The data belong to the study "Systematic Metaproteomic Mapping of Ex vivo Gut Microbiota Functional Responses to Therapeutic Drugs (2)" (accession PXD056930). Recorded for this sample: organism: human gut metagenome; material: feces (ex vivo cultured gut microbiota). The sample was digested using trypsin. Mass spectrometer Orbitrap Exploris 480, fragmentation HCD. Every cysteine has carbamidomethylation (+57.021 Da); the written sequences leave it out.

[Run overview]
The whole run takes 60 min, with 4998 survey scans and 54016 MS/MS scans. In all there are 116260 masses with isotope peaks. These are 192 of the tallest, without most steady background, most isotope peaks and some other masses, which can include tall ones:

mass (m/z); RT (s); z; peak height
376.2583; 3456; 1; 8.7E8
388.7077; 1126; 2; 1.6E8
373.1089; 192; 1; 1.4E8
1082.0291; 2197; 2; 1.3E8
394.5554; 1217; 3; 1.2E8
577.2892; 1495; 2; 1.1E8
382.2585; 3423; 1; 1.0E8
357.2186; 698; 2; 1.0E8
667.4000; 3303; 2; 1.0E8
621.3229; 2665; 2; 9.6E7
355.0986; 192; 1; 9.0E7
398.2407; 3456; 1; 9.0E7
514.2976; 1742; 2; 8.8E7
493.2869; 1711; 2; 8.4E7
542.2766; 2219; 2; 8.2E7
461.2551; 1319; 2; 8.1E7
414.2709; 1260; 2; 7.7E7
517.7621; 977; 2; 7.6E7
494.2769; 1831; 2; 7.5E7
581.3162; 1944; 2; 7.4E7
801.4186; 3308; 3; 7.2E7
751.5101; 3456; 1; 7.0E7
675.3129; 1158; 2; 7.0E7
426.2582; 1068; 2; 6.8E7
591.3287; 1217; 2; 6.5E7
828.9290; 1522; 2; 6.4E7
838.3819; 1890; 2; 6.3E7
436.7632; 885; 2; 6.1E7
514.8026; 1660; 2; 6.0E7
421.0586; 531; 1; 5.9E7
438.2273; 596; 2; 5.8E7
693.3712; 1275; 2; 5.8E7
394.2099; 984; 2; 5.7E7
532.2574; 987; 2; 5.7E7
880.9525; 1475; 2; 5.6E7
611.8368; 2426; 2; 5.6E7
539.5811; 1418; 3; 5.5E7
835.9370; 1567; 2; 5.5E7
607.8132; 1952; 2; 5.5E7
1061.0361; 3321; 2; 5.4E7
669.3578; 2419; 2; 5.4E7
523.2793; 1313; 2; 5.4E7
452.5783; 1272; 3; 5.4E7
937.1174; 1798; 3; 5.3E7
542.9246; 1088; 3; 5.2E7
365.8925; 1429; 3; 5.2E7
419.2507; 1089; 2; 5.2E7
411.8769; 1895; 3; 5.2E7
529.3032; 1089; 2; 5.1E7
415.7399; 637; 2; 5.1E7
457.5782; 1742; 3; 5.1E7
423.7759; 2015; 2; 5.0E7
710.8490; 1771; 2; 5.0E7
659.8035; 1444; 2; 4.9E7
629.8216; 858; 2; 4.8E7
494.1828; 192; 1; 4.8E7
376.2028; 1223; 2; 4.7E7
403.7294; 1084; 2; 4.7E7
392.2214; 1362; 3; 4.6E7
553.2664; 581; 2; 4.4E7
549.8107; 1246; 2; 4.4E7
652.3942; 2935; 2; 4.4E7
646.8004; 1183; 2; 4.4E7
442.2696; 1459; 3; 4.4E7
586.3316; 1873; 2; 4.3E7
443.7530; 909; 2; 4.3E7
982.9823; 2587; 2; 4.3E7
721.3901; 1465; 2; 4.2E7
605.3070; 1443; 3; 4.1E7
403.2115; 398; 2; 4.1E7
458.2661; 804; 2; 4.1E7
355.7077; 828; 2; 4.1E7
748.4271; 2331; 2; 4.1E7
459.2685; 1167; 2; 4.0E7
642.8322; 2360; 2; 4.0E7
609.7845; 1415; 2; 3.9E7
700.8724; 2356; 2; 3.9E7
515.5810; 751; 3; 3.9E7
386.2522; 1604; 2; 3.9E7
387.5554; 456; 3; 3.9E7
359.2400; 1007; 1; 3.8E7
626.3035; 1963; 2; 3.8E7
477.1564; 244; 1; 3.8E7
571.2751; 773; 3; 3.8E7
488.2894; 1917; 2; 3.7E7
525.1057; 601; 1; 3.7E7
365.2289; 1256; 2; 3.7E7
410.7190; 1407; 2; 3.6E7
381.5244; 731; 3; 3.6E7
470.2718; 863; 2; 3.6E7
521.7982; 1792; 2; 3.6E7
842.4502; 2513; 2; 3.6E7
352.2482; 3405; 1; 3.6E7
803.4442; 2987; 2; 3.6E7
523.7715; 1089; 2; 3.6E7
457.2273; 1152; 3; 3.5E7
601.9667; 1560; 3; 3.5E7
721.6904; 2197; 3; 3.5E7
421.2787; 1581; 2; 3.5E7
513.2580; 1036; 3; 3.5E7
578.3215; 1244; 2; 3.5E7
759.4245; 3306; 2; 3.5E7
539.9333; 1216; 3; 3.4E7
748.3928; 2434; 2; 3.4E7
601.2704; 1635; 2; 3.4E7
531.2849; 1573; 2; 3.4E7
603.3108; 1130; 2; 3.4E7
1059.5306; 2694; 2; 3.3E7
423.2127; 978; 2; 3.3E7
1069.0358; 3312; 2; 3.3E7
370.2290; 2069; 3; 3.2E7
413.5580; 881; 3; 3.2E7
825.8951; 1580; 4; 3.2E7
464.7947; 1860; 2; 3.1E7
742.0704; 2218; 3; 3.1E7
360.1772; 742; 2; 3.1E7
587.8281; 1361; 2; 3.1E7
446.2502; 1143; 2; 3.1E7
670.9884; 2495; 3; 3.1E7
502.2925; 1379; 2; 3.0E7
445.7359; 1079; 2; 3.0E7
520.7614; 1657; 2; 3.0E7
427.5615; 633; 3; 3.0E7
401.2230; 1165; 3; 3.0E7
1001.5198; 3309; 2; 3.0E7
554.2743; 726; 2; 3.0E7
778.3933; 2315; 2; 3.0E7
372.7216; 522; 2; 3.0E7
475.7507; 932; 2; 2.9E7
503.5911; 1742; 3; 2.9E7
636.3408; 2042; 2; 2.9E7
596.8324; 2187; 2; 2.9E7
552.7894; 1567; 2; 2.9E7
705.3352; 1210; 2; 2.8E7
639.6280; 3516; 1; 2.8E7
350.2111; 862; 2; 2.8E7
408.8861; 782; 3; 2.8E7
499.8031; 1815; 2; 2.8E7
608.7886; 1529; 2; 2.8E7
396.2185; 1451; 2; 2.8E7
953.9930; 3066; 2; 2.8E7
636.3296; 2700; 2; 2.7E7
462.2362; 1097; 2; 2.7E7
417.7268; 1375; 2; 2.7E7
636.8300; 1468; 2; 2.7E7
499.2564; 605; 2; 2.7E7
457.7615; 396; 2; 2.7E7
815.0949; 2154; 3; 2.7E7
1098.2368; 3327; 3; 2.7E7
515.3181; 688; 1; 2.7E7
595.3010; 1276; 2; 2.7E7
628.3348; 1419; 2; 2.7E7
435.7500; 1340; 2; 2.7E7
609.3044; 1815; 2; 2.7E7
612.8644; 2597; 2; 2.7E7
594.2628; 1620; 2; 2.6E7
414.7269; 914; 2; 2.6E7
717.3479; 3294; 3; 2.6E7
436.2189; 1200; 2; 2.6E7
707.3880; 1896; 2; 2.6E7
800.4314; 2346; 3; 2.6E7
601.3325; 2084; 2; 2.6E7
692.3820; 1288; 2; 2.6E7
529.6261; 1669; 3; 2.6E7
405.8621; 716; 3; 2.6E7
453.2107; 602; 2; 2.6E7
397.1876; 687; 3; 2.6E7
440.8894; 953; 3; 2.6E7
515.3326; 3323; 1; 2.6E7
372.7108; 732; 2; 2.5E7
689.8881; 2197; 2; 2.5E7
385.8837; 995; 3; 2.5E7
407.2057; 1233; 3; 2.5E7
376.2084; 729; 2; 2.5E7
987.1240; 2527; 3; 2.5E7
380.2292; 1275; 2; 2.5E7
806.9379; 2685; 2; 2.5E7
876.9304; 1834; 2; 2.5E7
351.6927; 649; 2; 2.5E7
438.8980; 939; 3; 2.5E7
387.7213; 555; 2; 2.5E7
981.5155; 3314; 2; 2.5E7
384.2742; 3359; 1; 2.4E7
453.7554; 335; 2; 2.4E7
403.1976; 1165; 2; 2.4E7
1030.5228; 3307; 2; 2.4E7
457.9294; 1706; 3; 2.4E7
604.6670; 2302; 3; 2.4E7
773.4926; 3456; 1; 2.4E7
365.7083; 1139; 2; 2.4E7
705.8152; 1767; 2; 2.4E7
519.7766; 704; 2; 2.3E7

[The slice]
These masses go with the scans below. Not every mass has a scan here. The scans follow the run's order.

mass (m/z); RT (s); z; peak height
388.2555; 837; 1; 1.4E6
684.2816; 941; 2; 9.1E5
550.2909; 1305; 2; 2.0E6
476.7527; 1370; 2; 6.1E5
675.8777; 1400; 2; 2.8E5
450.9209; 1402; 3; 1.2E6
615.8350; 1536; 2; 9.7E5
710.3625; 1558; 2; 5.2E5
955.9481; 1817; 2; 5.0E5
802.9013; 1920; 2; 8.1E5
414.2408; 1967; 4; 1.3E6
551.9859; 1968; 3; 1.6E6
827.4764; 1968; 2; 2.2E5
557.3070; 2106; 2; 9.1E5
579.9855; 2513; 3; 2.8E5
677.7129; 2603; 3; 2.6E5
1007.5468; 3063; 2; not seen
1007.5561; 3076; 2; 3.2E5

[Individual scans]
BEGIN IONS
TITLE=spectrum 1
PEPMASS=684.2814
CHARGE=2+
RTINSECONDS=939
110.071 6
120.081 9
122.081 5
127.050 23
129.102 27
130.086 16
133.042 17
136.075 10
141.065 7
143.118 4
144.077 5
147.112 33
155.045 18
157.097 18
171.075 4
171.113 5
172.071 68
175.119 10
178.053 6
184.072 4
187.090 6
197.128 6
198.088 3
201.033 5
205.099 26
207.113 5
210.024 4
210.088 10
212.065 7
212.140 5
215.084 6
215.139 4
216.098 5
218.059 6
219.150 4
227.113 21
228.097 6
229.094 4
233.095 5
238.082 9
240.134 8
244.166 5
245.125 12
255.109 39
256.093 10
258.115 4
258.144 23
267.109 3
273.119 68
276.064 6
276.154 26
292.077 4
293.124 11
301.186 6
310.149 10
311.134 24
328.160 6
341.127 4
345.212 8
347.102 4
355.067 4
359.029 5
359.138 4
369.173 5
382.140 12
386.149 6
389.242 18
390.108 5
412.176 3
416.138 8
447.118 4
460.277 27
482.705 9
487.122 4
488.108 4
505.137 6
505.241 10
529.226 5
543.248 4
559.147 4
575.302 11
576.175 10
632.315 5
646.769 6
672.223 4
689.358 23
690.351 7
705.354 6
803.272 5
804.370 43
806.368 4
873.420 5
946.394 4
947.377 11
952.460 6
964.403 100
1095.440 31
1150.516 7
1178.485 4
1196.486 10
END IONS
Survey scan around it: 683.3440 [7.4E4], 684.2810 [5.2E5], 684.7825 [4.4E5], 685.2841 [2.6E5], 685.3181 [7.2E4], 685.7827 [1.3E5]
Call: GNTMCDNDALEK
ID confidence: almost certain
Fragment annotation: 147.112: y1, 276.154: y2, 389.242: y3, 460.277: y4, 575.302: y5, 804.370: y7, 964.403: y8, 482.705: y8(2+), 1095.440: y9, 1196.486: y10, 172.071: b2, 273.119: b3, 129.102: y1-H2O, 130.086: y1-NH3, 258.144: y2-H2O, 946.394: y8-H2O, 947.377: y8-NH3, 1178.485: y10-H2O, 646.769: y11-H2O(2+), 155.045: b2-NH3, 255.109: b3-H2O, 256.093: b3-NH3, 386.149: b4-H2O, 144.077: a2, 245.125: a3, 198.088: internal NT-H2O, 205.099: internal TM-CO, 215.084: internal TM-H2O, 216.098: internal NT, 233.095: internal TM, 276.064: internal CD, 292.077: internal MC, 390.108: internal CDN, 416.138: internal DNDA, 505.137: internal CDND, 133.042: imm. C(cam)

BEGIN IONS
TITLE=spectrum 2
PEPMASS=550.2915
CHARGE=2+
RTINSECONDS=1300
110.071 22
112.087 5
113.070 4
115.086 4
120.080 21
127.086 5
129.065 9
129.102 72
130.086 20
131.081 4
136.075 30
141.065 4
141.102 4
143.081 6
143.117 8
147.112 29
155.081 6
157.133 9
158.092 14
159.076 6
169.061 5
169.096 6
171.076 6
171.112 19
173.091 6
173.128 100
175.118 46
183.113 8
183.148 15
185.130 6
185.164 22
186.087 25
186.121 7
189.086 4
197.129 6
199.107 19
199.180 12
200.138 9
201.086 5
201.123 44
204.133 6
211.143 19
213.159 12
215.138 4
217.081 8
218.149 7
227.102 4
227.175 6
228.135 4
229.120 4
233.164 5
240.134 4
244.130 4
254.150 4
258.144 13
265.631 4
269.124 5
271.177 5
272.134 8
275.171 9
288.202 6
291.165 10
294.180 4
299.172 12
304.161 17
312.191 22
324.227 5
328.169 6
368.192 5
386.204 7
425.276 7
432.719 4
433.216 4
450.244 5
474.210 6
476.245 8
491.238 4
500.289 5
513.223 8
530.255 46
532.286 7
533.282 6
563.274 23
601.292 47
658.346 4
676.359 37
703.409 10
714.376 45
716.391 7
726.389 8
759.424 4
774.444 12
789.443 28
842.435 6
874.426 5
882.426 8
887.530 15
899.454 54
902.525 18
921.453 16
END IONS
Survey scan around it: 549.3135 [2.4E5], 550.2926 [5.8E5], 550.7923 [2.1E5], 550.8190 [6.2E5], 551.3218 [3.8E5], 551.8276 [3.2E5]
Call: SLGQLAPEER
ID confidence: almost certain
Fragment annotation: 175.118: y1, 304.161: y2, 530.255: y4, 601.292: y5, 714.376: y6, 842.435: y7, 899.454: y8, 201.123: b2, 258.144: b3, 386.204: b4, 158.092: y1-NH3, 513.223: y4-NH3, 882.426: y8-NH3, 183.113: b2-H2O, 240.134: b3-H2O, 368.192: b4-H2O, 173.128: a2, 299.172: internal LGQ, 112.087: imm. R-NH3
Probable co-eluting peptide: TPLIISGQSGK/2 at m/z 550.82, with 147.112: y1, 199.107: b2, 204.133: y2, 291.165: y3, 312.191: b3, 425.276: b4, 476.245: y5, 563.274: y6, 676.359: y7, 789.443: y8, 902.525: y9

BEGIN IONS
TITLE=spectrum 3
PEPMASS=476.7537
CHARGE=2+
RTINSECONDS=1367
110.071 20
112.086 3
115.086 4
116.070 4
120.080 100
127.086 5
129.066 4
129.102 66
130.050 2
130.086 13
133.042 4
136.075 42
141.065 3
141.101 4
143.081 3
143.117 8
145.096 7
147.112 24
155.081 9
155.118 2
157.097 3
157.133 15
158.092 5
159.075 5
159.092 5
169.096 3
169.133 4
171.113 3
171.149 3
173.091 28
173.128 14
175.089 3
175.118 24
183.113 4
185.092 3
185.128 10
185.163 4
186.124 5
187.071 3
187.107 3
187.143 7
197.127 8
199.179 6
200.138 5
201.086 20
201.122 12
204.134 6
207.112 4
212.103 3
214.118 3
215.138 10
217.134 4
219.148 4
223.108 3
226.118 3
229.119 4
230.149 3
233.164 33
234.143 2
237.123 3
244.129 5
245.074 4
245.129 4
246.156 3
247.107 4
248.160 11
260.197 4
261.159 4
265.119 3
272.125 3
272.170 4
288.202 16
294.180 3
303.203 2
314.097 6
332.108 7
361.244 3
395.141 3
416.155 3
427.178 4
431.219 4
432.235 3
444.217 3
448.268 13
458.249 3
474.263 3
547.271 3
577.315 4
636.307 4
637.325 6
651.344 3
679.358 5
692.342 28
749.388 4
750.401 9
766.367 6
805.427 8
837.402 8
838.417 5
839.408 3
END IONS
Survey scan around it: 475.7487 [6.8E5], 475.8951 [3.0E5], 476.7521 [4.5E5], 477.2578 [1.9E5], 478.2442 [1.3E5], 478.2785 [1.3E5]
Call: FIDESLTK
ID confidence: almost certain
Fragment annotation: 147.112: y1, 248.160: y2, 361.244: y3, 577.315: y5, 692.342: y6, 805.427: y7, 261.159: b2, 129.102: y1-H2O, 130.086: y1-NH3, 230.149: y2-H2O, 233.164: a2, 314.097: internal DES-H2O, 332.108: internal DES, 120.080: imm. F

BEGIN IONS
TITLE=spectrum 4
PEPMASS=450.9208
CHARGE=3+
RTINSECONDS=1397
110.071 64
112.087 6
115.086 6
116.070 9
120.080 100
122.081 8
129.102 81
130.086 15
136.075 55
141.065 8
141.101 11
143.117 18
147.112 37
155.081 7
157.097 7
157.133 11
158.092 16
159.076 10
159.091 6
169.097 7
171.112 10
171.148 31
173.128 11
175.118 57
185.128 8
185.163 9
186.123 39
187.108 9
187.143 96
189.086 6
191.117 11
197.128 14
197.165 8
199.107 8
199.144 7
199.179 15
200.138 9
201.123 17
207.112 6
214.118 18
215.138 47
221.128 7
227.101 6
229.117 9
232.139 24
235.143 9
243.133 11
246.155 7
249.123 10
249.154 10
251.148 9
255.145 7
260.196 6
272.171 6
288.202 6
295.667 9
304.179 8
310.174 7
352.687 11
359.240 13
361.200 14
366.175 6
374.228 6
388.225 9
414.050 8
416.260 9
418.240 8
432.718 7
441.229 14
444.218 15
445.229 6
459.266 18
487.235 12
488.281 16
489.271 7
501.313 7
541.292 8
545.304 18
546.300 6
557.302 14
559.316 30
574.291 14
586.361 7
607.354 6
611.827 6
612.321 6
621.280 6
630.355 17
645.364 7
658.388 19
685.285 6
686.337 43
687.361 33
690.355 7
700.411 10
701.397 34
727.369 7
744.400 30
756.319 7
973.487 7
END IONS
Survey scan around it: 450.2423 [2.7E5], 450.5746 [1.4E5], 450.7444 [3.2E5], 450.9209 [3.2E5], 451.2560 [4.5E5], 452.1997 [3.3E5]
Call: KLDLHNAAEIAR
ID confidence: almost certain
Fragment annotation: 175.118: y1, 246.155: y2, 359.240: y3, 488.281: y4, 559.316: y5, 630.355: y6, 744.400: y7, 441.229: y8(2+), 611.827: y11(2+), 607.354: b5, 304.179: b5(2+), 361.200: b6(2+), 158.092: y1-NH3, 727.369: y7-NH3, 432.718: y8-NH3(2+), 295.667: b5-NH3(2+), 352.687: b6-NH3(2+), 366.175: internal DLH, 110.071: imm. H, 112.087: imm. R-NH3

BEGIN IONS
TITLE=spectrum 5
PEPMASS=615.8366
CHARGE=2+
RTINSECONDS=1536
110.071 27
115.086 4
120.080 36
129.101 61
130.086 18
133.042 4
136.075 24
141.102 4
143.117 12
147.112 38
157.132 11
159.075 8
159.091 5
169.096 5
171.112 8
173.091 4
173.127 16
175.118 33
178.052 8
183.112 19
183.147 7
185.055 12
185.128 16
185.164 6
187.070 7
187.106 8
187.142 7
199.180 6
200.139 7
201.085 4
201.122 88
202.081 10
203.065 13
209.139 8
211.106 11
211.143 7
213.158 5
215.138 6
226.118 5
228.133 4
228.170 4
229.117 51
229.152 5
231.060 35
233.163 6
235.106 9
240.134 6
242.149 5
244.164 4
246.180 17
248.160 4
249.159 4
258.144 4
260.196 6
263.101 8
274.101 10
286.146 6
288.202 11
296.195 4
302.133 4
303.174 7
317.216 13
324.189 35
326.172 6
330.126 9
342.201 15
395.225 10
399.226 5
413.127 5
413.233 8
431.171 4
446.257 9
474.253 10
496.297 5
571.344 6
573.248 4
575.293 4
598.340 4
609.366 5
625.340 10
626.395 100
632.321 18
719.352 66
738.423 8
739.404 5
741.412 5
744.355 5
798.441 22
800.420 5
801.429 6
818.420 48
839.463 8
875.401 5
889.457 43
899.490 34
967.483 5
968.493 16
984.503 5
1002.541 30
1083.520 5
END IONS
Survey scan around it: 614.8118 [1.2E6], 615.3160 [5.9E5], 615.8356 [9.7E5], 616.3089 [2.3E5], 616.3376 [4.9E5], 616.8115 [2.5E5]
Call: EVLAVSGEEGLK
ID confidence: almost certain
Fragment annotation: 147.112: y1, 260.196: y2, 317.216: y3, 446.257: y4, 632.321: y6, 719.352: y7, 818.420: y8, 889.457: y9, 1002.541: y10, 229.117: b2, 342.201: b3, 413.233: b4, 129.101: y1-H2O, 130.086: y1-NH3, 211.106: b2-H2O, 324.189: b3-H2O, 395.225: b4-H2O, 201.122: a2, 240.134: internal AVS-H2O, 258.144: internal AVS, 274.101: internal SGE

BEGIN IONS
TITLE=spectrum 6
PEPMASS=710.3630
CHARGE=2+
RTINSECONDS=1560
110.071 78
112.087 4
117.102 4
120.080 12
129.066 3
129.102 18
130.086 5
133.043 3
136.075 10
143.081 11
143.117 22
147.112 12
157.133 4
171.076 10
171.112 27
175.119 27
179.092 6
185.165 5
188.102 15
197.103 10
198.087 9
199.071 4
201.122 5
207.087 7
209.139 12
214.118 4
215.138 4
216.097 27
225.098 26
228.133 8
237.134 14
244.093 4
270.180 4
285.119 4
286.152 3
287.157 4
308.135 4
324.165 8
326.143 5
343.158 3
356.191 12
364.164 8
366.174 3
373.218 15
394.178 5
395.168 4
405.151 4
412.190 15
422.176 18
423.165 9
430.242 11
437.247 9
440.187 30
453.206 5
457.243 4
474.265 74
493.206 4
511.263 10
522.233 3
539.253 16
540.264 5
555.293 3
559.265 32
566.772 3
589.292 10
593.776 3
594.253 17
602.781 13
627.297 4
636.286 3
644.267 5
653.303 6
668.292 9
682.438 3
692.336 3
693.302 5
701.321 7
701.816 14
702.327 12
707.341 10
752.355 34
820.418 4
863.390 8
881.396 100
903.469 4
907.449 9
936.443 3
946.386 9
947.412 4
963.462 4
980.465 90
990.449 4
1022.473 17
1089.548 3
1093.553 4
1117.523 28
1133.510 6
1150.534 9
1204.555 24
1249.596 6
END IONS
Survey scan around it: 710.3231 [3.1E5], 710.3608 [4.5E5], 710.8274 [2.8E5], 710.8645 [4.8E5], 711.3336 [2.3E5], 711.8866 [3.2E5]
Call: AVVQDSLITEGCK
ID confidence: highly likely
Fragment annotation: 147.112: y1, 364.164: y3, 493.206: y4, 594.253: y5, 707.341: y6, 820.418: y7, 907.449: y8, 1022.473: y9, 1150.534: y10, 1249.596: y11, 171.112: b2, 270.180: b3, 129.102: y1-H2O, 130.086: y1-NH3, 1133.510: y10-NH3, 566.772: y10-H2O(2+), 143.117: a2, 133.043: imm. C(cam)

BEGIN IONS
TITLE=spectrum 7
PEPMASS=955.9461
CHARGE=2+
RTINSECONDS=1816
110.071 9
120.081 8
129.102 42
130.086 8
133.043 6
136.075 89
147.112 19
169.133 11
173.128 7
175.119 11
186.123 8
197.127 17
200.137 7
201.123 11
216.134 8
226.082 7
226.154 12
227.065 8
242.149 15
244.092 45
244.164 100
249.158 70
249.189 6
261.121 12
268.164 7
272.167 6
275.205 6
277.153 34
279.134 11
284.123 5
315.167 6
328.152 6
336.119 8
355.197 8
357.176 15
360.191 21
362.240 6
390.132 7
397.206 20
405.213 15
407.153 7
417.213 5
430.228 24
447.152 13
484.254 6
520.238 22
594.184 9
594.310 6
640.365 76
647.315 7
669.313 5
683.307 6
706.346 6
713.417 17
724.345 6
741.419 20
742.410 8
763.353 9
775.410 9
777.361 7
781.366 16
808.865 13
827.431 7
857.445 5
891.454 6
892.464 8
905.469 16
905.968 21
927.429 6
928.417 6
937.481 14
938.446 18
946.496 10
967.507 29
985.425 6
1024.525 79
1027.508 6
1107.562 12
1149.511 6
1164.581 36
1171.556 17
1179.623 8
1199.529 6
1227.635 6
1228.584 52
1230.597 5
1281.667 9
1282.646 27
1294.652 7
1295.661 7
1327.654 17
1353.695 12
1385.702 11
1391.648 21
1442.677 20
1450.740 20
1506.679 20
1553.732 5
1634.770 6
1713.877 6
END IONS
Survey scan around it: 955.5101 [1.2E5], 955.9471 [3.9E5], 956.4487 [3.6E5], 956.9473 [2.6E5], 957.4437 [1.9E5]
Call: YLQDYGM[Oxidation]GPETPLGEPK
ID confidence: almost certain
Fragment annotation: 147.112: y1, 244.164: y2, 430.228: y4, 640.365: y6, 741.419: y7, 967.507: y9, 484.254: y9(2+), 1024.525: y10, 1171.556: y11, 1228.584: y12, 1391.648: y13, 1506.679: y14, 277.153: b2, 405.213: b3, 520.238: b4, 683.307: b5, 129.102: y1-H2O, 130.086: y1-NH3, 226.154: y2-H2O, 355.197: y3-H2O, 1107.562: y11-CH4SO, 1164.581: y12-CH4SO, 1327.654: y13-CH4SO, 1442.677: y14-CH4SO, 808.865: y15-H2O(2+), 249.158: a2, 242.149: internal LQ, 244.092: internal QD, 268.164: internal PLG, 284.123: internal GPE, 328.152: internal PET, 336.119: internal DYG, 357.176: internal LQD, 397.206: internal PLGE, 407.153: internal QDY, 136.075: imm. Y

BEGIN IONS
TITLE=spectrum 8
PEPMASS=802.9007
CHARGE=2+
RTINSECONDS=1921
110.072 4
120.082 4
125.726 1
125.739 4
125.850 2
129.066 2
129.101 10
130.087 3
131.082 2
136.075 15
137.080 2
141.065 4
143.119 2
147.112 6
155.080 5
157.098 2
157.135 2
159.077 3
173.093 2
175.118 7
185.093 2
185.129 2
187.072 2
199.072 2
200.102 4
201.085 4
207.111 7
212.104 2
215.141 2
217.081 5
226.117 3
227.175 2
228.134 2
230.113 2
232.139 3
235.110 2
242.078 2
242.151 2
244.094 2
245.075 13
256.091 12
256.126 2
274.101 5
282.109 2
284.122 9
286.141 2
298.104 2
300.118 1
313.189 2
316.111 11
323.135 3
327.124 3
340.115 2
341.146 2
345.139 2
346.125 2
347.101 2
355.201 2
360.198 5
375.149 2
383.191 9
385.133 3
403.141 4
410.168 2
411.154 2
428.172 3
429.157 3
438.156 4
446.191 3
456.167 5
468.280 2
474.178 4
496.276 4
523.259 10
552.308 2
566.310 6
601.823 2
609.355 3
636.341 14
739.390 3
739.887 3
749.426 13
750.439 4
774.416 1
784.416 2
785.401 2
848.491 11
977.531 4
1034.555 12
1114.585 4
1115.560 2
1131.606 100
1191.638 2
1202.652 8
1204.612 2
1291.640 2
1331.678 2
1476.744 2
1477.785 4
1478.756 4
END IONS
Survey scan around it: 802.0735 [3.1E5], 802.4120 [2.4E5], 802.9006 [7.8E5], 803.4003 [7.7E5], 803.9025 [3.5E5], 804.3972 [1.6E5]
Call: GTDEAPGEVILYQGR
ID confidence: almost certain
Fragment annotation: 175.118: y1, 232.139: y2, 360.198: y3, 523.259: y4, 636.341: y5, 749.426: y6, 848.491: y7, 977.531: y8, 1034.555: y9, 1131.606: y10, 566.310: y10(2+), 1202.652: y11, 601.823: y11(2+), 1331.678: y12, 159.077: b2, 274.101: b3, 403.141: b4, 474.178: b5, 1114.585: y10-NH3, 141.065: b2-H2O, 256.091: b3-H2O, 385.133: b4-H2O, 456.167: b5-H2O, 131.082: a2, 375.149: a4, 155.080: internal PG, 173.093: internal EA-CO, 201.085: internal EA, 217.081: internal TD, 226.117: internal APG, 227.175: internal IL, 245.075: internal DE, 284.122: internal PGE, 316.111: internal DEA, 383.191: internal PGEV, 496.276: internal PGEVI, 609.355: internal PGEVIL, 136.075: imm. Y, 137.080: imm. Y isotope

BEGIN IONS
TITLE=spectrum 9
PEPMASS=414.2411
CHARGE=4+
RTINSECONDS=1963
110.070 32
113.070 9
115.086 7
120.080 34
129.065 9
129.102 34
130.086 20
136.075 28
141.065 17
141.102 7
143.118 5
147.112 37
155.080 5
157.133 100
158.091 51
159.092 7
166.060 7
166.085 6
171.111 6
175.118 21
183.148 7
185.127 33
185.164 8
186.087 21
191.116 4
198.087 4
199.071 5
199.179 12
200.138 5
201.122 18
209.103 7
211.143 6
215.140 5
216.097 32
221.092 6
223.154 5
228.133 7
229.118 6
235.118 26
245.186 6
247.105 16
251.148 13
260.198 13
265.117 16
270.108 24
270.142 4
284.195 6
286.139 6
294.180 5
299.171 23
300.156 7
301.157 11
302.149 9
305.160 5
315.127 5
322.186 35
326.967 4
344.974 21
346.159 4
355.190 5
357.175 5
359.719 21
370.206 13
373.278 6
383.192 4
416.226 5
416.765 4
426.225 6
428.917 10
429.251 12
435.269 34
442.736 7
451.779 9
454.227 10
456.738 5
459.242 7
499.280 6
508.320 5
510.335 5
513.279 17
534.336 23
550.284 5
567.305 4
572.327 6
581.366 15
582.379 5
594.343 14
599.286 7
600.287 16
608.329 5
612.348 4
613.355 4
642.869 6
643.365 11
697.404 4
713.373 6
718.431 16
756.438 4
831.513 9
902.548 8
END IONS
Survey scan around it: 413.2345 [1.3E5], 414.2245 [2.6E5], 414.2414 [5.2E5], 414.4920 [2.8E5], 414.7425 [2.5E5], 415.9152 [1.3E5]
Call: AINAPGDLAIHAHLLK
ID confidence: almost certain
Fragment annotation: 147.112: y1, 260.198: y2, 373.278: y3, 510.335: y4, 581.366: y5, 718.431: y6, 359.719: y6(2+), 831.513: y7, 902.548: y8, 451.779: y8(2+), 508.320: y9(2+), 594.343: y11(2+), 642.869: y12(2+), 428.917: y12(3+), 185.127: b2, 299.171: b3, 370.206: b4, 129.102: y1-H2O, 130.086: y1-NH3, 157.133: a2, 270.108: internal PGD, 286.139: internal GDL, 322.186: internal AIH, 346.159: internal HAH, 357.175: internal GDLA, 383.192: internal PGDL, 435.269: internal LAIH, 454.227: internal PGDLA, 459.242: internal IHAH, 110.070: imm. H, 429.251: y12(3+) isotope

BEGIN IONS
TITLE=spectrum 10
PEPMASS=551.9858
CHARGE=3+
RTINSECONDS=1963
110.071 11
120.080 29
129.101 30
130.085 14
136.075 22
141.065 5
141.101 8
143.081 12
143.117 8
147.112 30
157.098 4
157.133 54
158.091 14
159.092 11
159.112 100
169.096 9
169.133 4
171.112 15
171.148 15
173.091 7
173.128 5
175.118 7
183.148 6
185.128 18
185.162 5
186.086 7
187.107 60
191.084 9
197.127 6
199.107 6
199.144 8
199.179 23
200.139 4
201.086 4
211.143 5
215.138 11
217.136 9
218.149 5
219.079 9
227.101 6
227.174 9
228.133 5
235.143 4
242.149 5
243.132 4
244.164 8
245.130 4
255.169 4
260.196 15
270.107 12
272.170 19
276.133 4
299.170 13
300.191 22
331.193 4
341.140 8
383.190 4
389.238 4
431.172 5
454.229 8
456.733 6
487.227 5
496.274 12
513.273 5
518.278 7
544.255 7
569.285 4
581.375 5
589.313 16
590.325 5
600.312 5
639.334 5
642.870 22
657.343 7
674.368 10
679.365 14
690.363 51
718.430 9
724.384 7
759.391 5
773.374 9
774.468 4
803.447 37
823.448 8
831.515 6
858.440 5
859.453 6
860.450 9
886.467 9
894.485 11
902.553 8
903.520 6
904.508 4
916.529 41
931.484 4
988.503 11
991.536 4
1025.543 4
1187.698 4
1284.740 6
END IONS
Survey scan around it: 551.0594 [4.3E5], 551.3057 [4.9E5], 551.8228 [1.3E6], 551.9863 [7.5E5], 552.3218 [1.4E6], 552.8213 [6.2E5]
Same neutral mass as scan 9, at another charge and at about the same time. Shared peaks include scan 9's b3, y1, y2, y5, y6, y7, y8 and y12(2+).
Call: AINAPGDLAIHAHLLK
ID confidence: almost certain
Fragment annotation: 147.112: y1, 260.196: y2, 581.375: y5, 718.430: y6, 831.515: y7, 902.553: y8, 1284.740: y12, 642.870: y12(2+), 185.128: b2, 299.170: b3, 129.101: y1-H2O, 130.085: y1-NH3, 157.133: a2, 110.071: imm. H

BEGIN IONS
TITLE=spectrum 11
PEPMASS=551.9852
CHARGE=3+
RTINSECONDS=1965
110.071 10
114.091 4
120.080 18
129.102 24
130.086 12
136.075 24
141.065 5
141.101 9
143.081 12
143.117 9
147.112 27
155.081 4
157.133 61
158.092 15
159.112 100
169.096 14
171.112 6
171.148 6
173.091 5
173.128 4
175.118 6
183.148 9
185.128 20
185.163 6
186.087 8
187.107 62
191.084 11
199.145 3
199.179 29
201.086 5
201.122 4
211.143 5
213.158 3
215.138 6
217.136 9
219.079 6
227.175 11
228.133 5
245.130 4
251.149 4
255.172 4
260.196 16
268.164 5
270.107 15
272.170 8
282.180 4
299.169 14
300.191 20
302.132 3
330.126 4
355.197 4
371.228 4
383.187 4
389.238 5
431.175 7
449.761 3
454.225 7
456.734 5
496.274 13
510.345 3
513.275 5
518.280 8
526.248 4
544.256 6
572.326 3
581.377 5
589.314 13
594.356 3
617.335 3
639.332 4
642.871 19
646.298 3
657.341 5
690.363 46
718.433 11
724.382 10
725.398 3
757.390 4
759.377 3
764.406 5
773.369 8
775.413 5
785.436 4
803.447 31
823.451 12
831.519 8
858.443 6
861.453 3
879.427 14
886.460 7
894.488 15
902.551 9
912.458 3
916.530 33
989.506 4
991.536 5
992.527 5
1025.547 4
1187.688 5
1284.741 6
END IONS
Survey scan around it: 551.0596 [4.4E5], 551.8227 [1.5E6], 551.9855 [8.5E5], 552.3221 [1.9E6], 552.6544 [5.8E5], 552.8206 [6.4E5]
Same neutral mass as scan 9, at another charge and at about the same time. Recurring here: that scan's y2, y4, y5, y6, y7, y8, y11(2+) and y12(2+).
Call: AINAPGDLAIHAHLLK
ID confidence: almost certain
Fragment annotation: 147.112: y1, 260.196: y2, 510.345: y4, 581.377: y5, 718.433: y6, 831.519: y7, 902.551: y8, 1187.688: y11, 594.356: y11(2+), 1284.741: y12, 642.871: y12(2+), 185.128: b2, 299.169: b3, 129.102: y1-H2O, 130.086: y1-NH3, 157.133: a2, 270.107: internal PGD, 454.225: internal PGDLA, 110.071: imm. H

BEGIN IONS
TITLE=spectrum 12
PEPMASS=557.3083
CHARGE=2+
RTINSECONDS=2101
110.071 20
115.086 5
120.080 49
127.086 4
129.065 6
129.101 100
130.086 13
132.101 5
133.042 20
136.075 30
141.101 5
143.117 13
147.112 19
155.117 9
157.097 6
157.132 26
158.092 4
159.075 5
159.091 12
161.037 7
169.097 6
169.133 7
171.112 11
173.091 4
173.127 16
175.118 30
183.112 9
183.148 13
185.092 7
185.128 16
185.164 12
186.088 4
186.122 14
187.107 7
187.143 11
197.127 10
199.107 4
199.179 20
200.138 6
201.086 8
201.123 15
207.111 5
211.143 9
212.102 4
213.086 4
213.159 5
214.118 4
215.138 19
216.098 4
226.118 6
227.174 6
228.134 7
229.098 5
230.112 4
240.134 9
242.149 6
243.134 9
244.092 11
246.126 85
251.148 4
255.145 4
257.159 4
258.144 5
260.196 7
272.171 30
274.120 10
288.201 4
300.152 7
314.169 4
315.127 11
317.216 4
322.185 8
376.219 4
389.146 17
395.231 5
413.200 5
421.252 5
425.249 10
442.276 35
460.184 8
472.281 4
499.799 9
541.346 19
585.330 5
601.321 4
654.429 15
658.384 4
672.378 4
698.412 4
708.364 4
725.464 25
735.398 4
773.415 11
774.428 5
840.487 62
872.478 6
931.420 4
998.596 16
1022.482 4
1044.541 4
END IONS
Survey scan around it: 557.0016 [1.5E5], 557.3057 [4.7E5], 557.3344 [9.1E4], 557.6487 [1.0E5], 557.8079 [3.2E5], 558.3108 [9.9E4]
Call: CIDALVPIGR
ID confidence: almost certain
Fragment annotation: 175.118: y1, 442.276: y4, 541.346: y5, 654.429: y6, 725.464: y7, 840.487: y8, 274.120: b2, 389.146: b3, 460.184: b4, 158.092: y1-NH3, 425.249: y4-NH3, 133.042: a1, 246.126: a2, 300.152: internal IDA

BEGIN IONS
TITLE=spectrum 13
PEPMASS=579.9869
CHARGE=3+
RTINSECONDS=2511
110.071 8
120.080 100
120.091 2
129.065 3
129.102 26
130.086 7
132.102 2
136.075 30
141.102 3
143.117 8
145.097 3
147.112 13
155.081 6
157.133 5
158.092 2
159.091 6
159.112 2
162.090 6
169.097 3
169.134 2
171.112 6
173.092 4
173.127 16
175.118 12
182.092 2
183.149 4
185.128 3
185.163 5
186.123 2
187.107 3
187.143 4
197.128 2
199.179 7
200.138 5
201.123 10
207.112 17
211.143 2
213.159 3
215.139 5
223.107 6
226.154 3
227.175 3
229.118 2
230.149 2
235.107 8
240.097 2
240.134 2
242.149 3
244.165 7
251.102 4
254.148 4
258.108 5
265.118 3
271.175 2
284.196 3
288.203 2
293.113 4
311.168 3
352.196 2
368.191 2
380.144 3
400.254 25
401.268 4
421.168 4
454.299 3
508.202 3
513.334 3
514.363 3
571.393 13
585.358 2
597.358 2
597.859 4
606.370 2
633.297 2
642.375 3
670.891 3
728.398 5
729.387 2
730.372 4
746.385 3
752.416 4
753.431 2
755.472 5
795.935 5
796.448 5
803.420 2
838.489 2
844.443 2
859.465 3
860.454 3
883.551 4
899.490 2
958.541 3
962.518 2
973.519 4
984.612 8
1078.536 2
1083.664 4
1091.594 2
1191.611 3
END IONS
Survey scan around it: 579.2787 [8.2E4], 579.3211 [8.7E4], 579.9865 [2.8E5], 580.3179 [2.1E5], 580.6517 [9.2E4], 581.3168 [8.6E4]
Call: FSYEQVTKLEIPGVK
ID confidence: almost certain
Fragment annotation: 147.112: y1, 400.254: y4, 513.334: y5, 642.375: y6, 755.472: y7, 883.551: y8, 984.612: y9, 1083.664: y10, 606.370: y11(2+), 670.891: y12(2+), 752.416: y13(2+), 795.935: y14(2+), 235.107: b2, 129.102: y1-H2O, 130.086: y1-NH3, 597.358: y11-H2O(2+), 597.859: y11-NH3(2+), 1078.536: b9-H2O, 207.112: a2, 155.081: internal PG, 173.127: internal VT-CO, 183.149: internal IP-CO, 201.123: internal VT, 211.143: internal IP, 223.107: internal SY-CO, 230.149: internal TK, 240.097: internal EQ-H2O, 251.102: internal SY, 254.148: internal PGV, 258.108: internal EQ, 265.118: internal YE-CO, 293.113: internal YE, 380.144: internal SYE, 421.168: internal YEQ, 508.202: internal SYEQ, 120.080: imm. F, 136.075: imm. Y

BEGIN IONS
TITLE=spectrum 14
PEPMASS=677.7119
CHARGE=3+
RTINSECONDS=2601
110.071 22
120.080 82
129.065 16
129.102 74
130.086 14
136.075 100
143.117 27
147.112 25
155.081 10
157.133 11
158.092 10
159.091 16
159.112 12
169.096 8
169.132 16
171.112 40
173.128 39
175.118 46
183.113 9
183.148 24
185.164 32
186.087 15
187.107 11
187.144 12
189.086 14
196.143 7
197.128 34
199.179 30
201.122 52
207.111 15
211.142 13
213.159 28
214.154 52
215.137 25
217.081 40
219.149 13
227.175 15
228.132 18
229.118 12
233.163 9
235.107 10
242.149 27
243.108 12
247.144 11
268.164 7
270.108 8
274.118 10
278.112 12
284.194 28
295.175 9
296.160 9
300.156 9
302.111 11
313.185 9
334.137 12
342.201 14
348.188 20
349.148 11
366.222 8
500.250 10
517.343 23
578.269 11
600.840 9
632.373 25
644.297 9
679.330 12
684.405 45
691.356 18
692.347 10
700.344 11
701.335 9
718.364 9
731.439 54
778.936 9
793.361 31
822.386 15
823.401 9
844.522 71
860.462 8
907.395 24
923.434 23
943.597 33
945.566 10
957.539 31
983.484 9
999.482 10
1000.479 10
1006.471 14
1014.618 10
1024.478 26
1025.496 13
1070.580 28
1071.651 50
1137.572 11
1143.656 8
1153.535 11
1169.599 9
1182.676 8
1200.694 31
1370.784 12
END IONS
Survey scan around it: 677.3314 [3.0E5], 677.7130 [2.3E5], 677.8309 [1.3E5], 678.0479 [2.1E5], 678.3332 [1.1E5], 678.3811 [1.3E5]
Call: QIAYNAGLEGAVIVDTIKR
ID confidence: almost certain
Fragment annotation: 175.118: y1, 517.343: y4, 632.373: y5, 731.439: y6, 366.222: y6(2+), 844.522: y7, 943.597: y8, 1014.618: y9, 1071.651: y10, 1200.694: y11, 600.840: y11(2+), 1370.784: y13, 242.149: b2, 313.185: b3, 158.092: y1-NH3, 1182.676: y11-H2O, 295.175: b3-H2O, 296.160: b3-NH3, 644.297: b6-NH3, 700.344: b7-H2O, 701.335: b7-NH3, 999.482: b10-H2O, 1000.479: b10-NH3, 1169.599: b12-H2O, 214.154: a2, 228.132: internal GAV, 243.108: internal NAG, 284.194: internal AVI, 300.156: internal GLE, 348.188: internal IAY, 349.148: internal AYN, 136.075: imm. Y

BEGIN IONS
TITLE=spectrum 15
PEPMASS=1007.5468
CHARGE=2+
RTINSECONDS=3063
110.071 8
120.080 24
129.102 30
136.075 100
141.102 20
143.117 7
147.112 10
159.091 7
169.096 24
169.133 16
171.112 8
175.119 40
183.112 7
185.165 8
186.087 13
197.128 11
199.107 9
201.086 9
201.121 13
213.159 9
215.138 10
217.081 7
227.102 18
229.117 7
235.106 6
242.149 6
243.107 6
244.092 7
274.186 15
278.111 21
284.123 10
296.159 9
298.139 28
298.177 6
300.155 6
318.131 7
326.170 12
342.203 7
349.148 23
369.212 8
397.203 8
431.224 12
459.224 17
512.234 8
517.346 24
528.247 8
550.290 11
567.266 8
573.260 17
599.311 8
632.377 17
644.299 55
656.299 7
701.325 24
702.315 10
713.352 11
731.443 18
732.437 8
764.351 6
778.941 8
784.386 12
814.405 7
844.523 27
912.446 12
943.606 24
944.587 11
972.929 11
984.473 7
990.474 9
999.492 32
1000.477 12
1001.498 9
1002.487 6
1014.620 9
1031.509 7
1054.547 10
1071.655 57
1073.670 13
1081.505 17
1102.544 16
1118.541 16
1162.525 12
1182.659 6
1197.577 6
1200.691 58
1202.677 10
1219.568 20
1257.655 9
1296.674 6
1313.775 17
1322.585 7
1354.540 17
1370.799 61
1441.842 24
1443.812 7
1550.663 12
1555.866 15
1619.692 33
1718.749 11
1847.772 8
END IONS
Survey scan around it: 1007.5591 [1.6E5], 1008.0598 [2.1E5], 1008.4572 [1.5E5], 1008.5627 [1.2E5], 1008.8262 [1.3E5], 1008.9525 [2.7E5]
Against scan 14, this peptide measures about 17.03 Da lighter. Shared peaks include that scan's y5, y6, y7, y8, y9, y10, y11 and y13. Moved by the same mass: that scan's b3 to 296.159.
Call: [Gln->pyro-Glu]-QIAYNAGLEGAVIVDTIKR
ID confidence: almost certain
Fragment annotation: 175.119: y1, 517.346: y4, 632.377: y5, 731.443: y6, 844.523: y7, 943.606: y8, 1014.620: y9, 1071.655: y10, 1200.691: y11, 1313.775: y12, 1370.799: y13, 1441.842: y14, 1555.866: y15, 296.159: b3, 459.224: b4, 573.260: b5, 644.299: b6, 701.325: b7, 814.405: b8, 1000.477: b10, 197.128: a2, 143.117: internal GL-CO, 171.112: internal GL, 185.165: internal VI-CO, 186.087: internal NA, 213.159: internal VI, 215.138: internal TI, 217.081: internal DT, 235.106: internal AY, 242.149: internal AGL, 243.107: internal NAG, 278.111: internal YN, 300.155: internal GLE, 349.148: internal AYN, 136.075: imm. Y

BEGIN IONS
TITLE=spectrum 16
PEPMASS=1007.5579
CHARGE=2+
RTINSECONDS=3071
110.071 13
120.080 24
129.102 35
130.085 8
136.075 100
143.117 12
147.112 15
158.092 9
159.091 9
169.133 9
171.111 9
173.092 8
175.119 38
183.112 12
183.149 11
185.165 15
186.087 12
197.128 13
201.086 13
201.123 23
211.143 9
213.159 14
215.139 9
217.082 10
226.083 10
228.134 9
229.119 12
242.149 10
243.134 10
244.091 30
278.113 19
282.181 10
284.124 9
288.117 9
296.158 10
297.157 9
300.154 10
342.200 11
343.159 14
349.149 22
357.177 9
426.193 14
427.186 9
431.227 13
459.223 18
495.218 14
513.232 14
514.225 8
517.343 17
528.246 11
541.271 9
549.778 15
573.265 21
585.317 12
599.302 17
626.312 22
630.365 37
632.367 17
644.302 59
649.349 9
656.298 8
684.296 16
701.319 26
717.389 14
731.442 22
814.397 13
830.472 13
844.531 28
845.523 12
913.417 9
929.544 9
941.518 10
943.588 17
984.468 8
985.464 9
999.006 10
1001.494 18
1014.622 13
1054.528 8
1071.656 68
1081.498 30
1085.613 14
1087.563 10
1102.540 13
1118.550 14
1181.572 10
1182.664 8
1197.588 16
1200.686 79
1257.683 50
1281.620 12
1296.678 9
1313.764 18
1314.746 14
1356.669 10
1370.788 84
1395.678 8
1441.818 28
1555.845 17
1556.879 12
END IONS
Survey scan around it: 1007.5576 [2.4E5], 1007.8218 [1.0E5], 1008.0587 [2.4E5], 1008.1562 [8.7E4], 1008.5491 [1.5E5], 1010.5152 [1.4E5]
The same precursor as scan 15 and at about the same time. The peaks in common include scan 15's y8, y9, y10, y11, y12, y13, y14 and y15.
Call: [Gln->pyro-Glu]-QIAYNAGLEGAVIVDTIKR
ID confidence: almost certain
Fragment annotation: 175.119: y1, 517.343: y4, 632.367: y5, 731.442: y6, 844.531: y7, 943.588: y8, 1014.622: y9, 1071.656: y10, 1200.686: y11, 1313.764: y12, 1370.788: y13, 1441.818: y14, 1555.845: y15, 296.158: b3, 459.223: b4, 573.265: b5, 644.302: b6, 701.319: b7, 814.397: b8, 158.092: y1-NH3, 1182.664: y11-H2O, 684.296: b7-NH3, 197.128: a2, 431.227: a4, 143.117: internal GL-CO, 171.111: internal GL, 185.165: internal VI-CO, 186.087: internal NA, 213.159: internal VI, 215.139: internal TI, 217.082: internal DT, 228.134: internal GAV, 242.149: internal AGL, 243.134: internal LE, 278.113: internal YN, 300.154: internal GLE, 349.149: internal AYN, 357.177: internal GLEG, 136.075: imm. Y

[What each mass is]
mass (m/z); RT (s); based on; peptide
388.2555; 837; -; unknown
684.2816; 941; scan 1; GNTMCDNDALEK
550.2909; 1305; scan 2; SLGQLAPEER
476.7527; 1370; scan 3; FIDESLTK
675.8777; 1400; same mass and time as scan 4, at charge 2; KLDLHNAAEIAR
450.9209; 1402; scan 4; KLDLHNAAEIAR
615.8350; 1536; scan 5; EVLAVSGEEGLK
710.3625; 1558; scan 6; AVVQDSLITEGCK
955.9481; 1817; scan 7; YLQDYGM[Oxidation]GPETPLGEPK
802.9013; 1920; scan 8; GTDEAPGEVILYQGR
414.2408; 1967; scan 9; AINAPGDLAIHAHLLK
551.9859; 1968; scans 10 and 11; AINAPGDLAIHAHLLK
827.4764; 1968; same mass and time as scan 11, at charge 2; AINAPGDLAIHAHLLK
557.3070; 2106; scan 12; CIDALVPIGR
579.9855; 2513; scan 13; FSYEQVTKLEIPGVK
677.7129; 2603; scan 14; QIAYNAGLEGAVIVDTIKR
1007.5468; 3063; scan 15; [Gln->pyro-Glu]-QIAYNAGLEGAVIVDTIKR
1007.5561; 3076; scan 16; [Gln->pyro-Glu]-QIAYNAGLEGAVIVDTIKR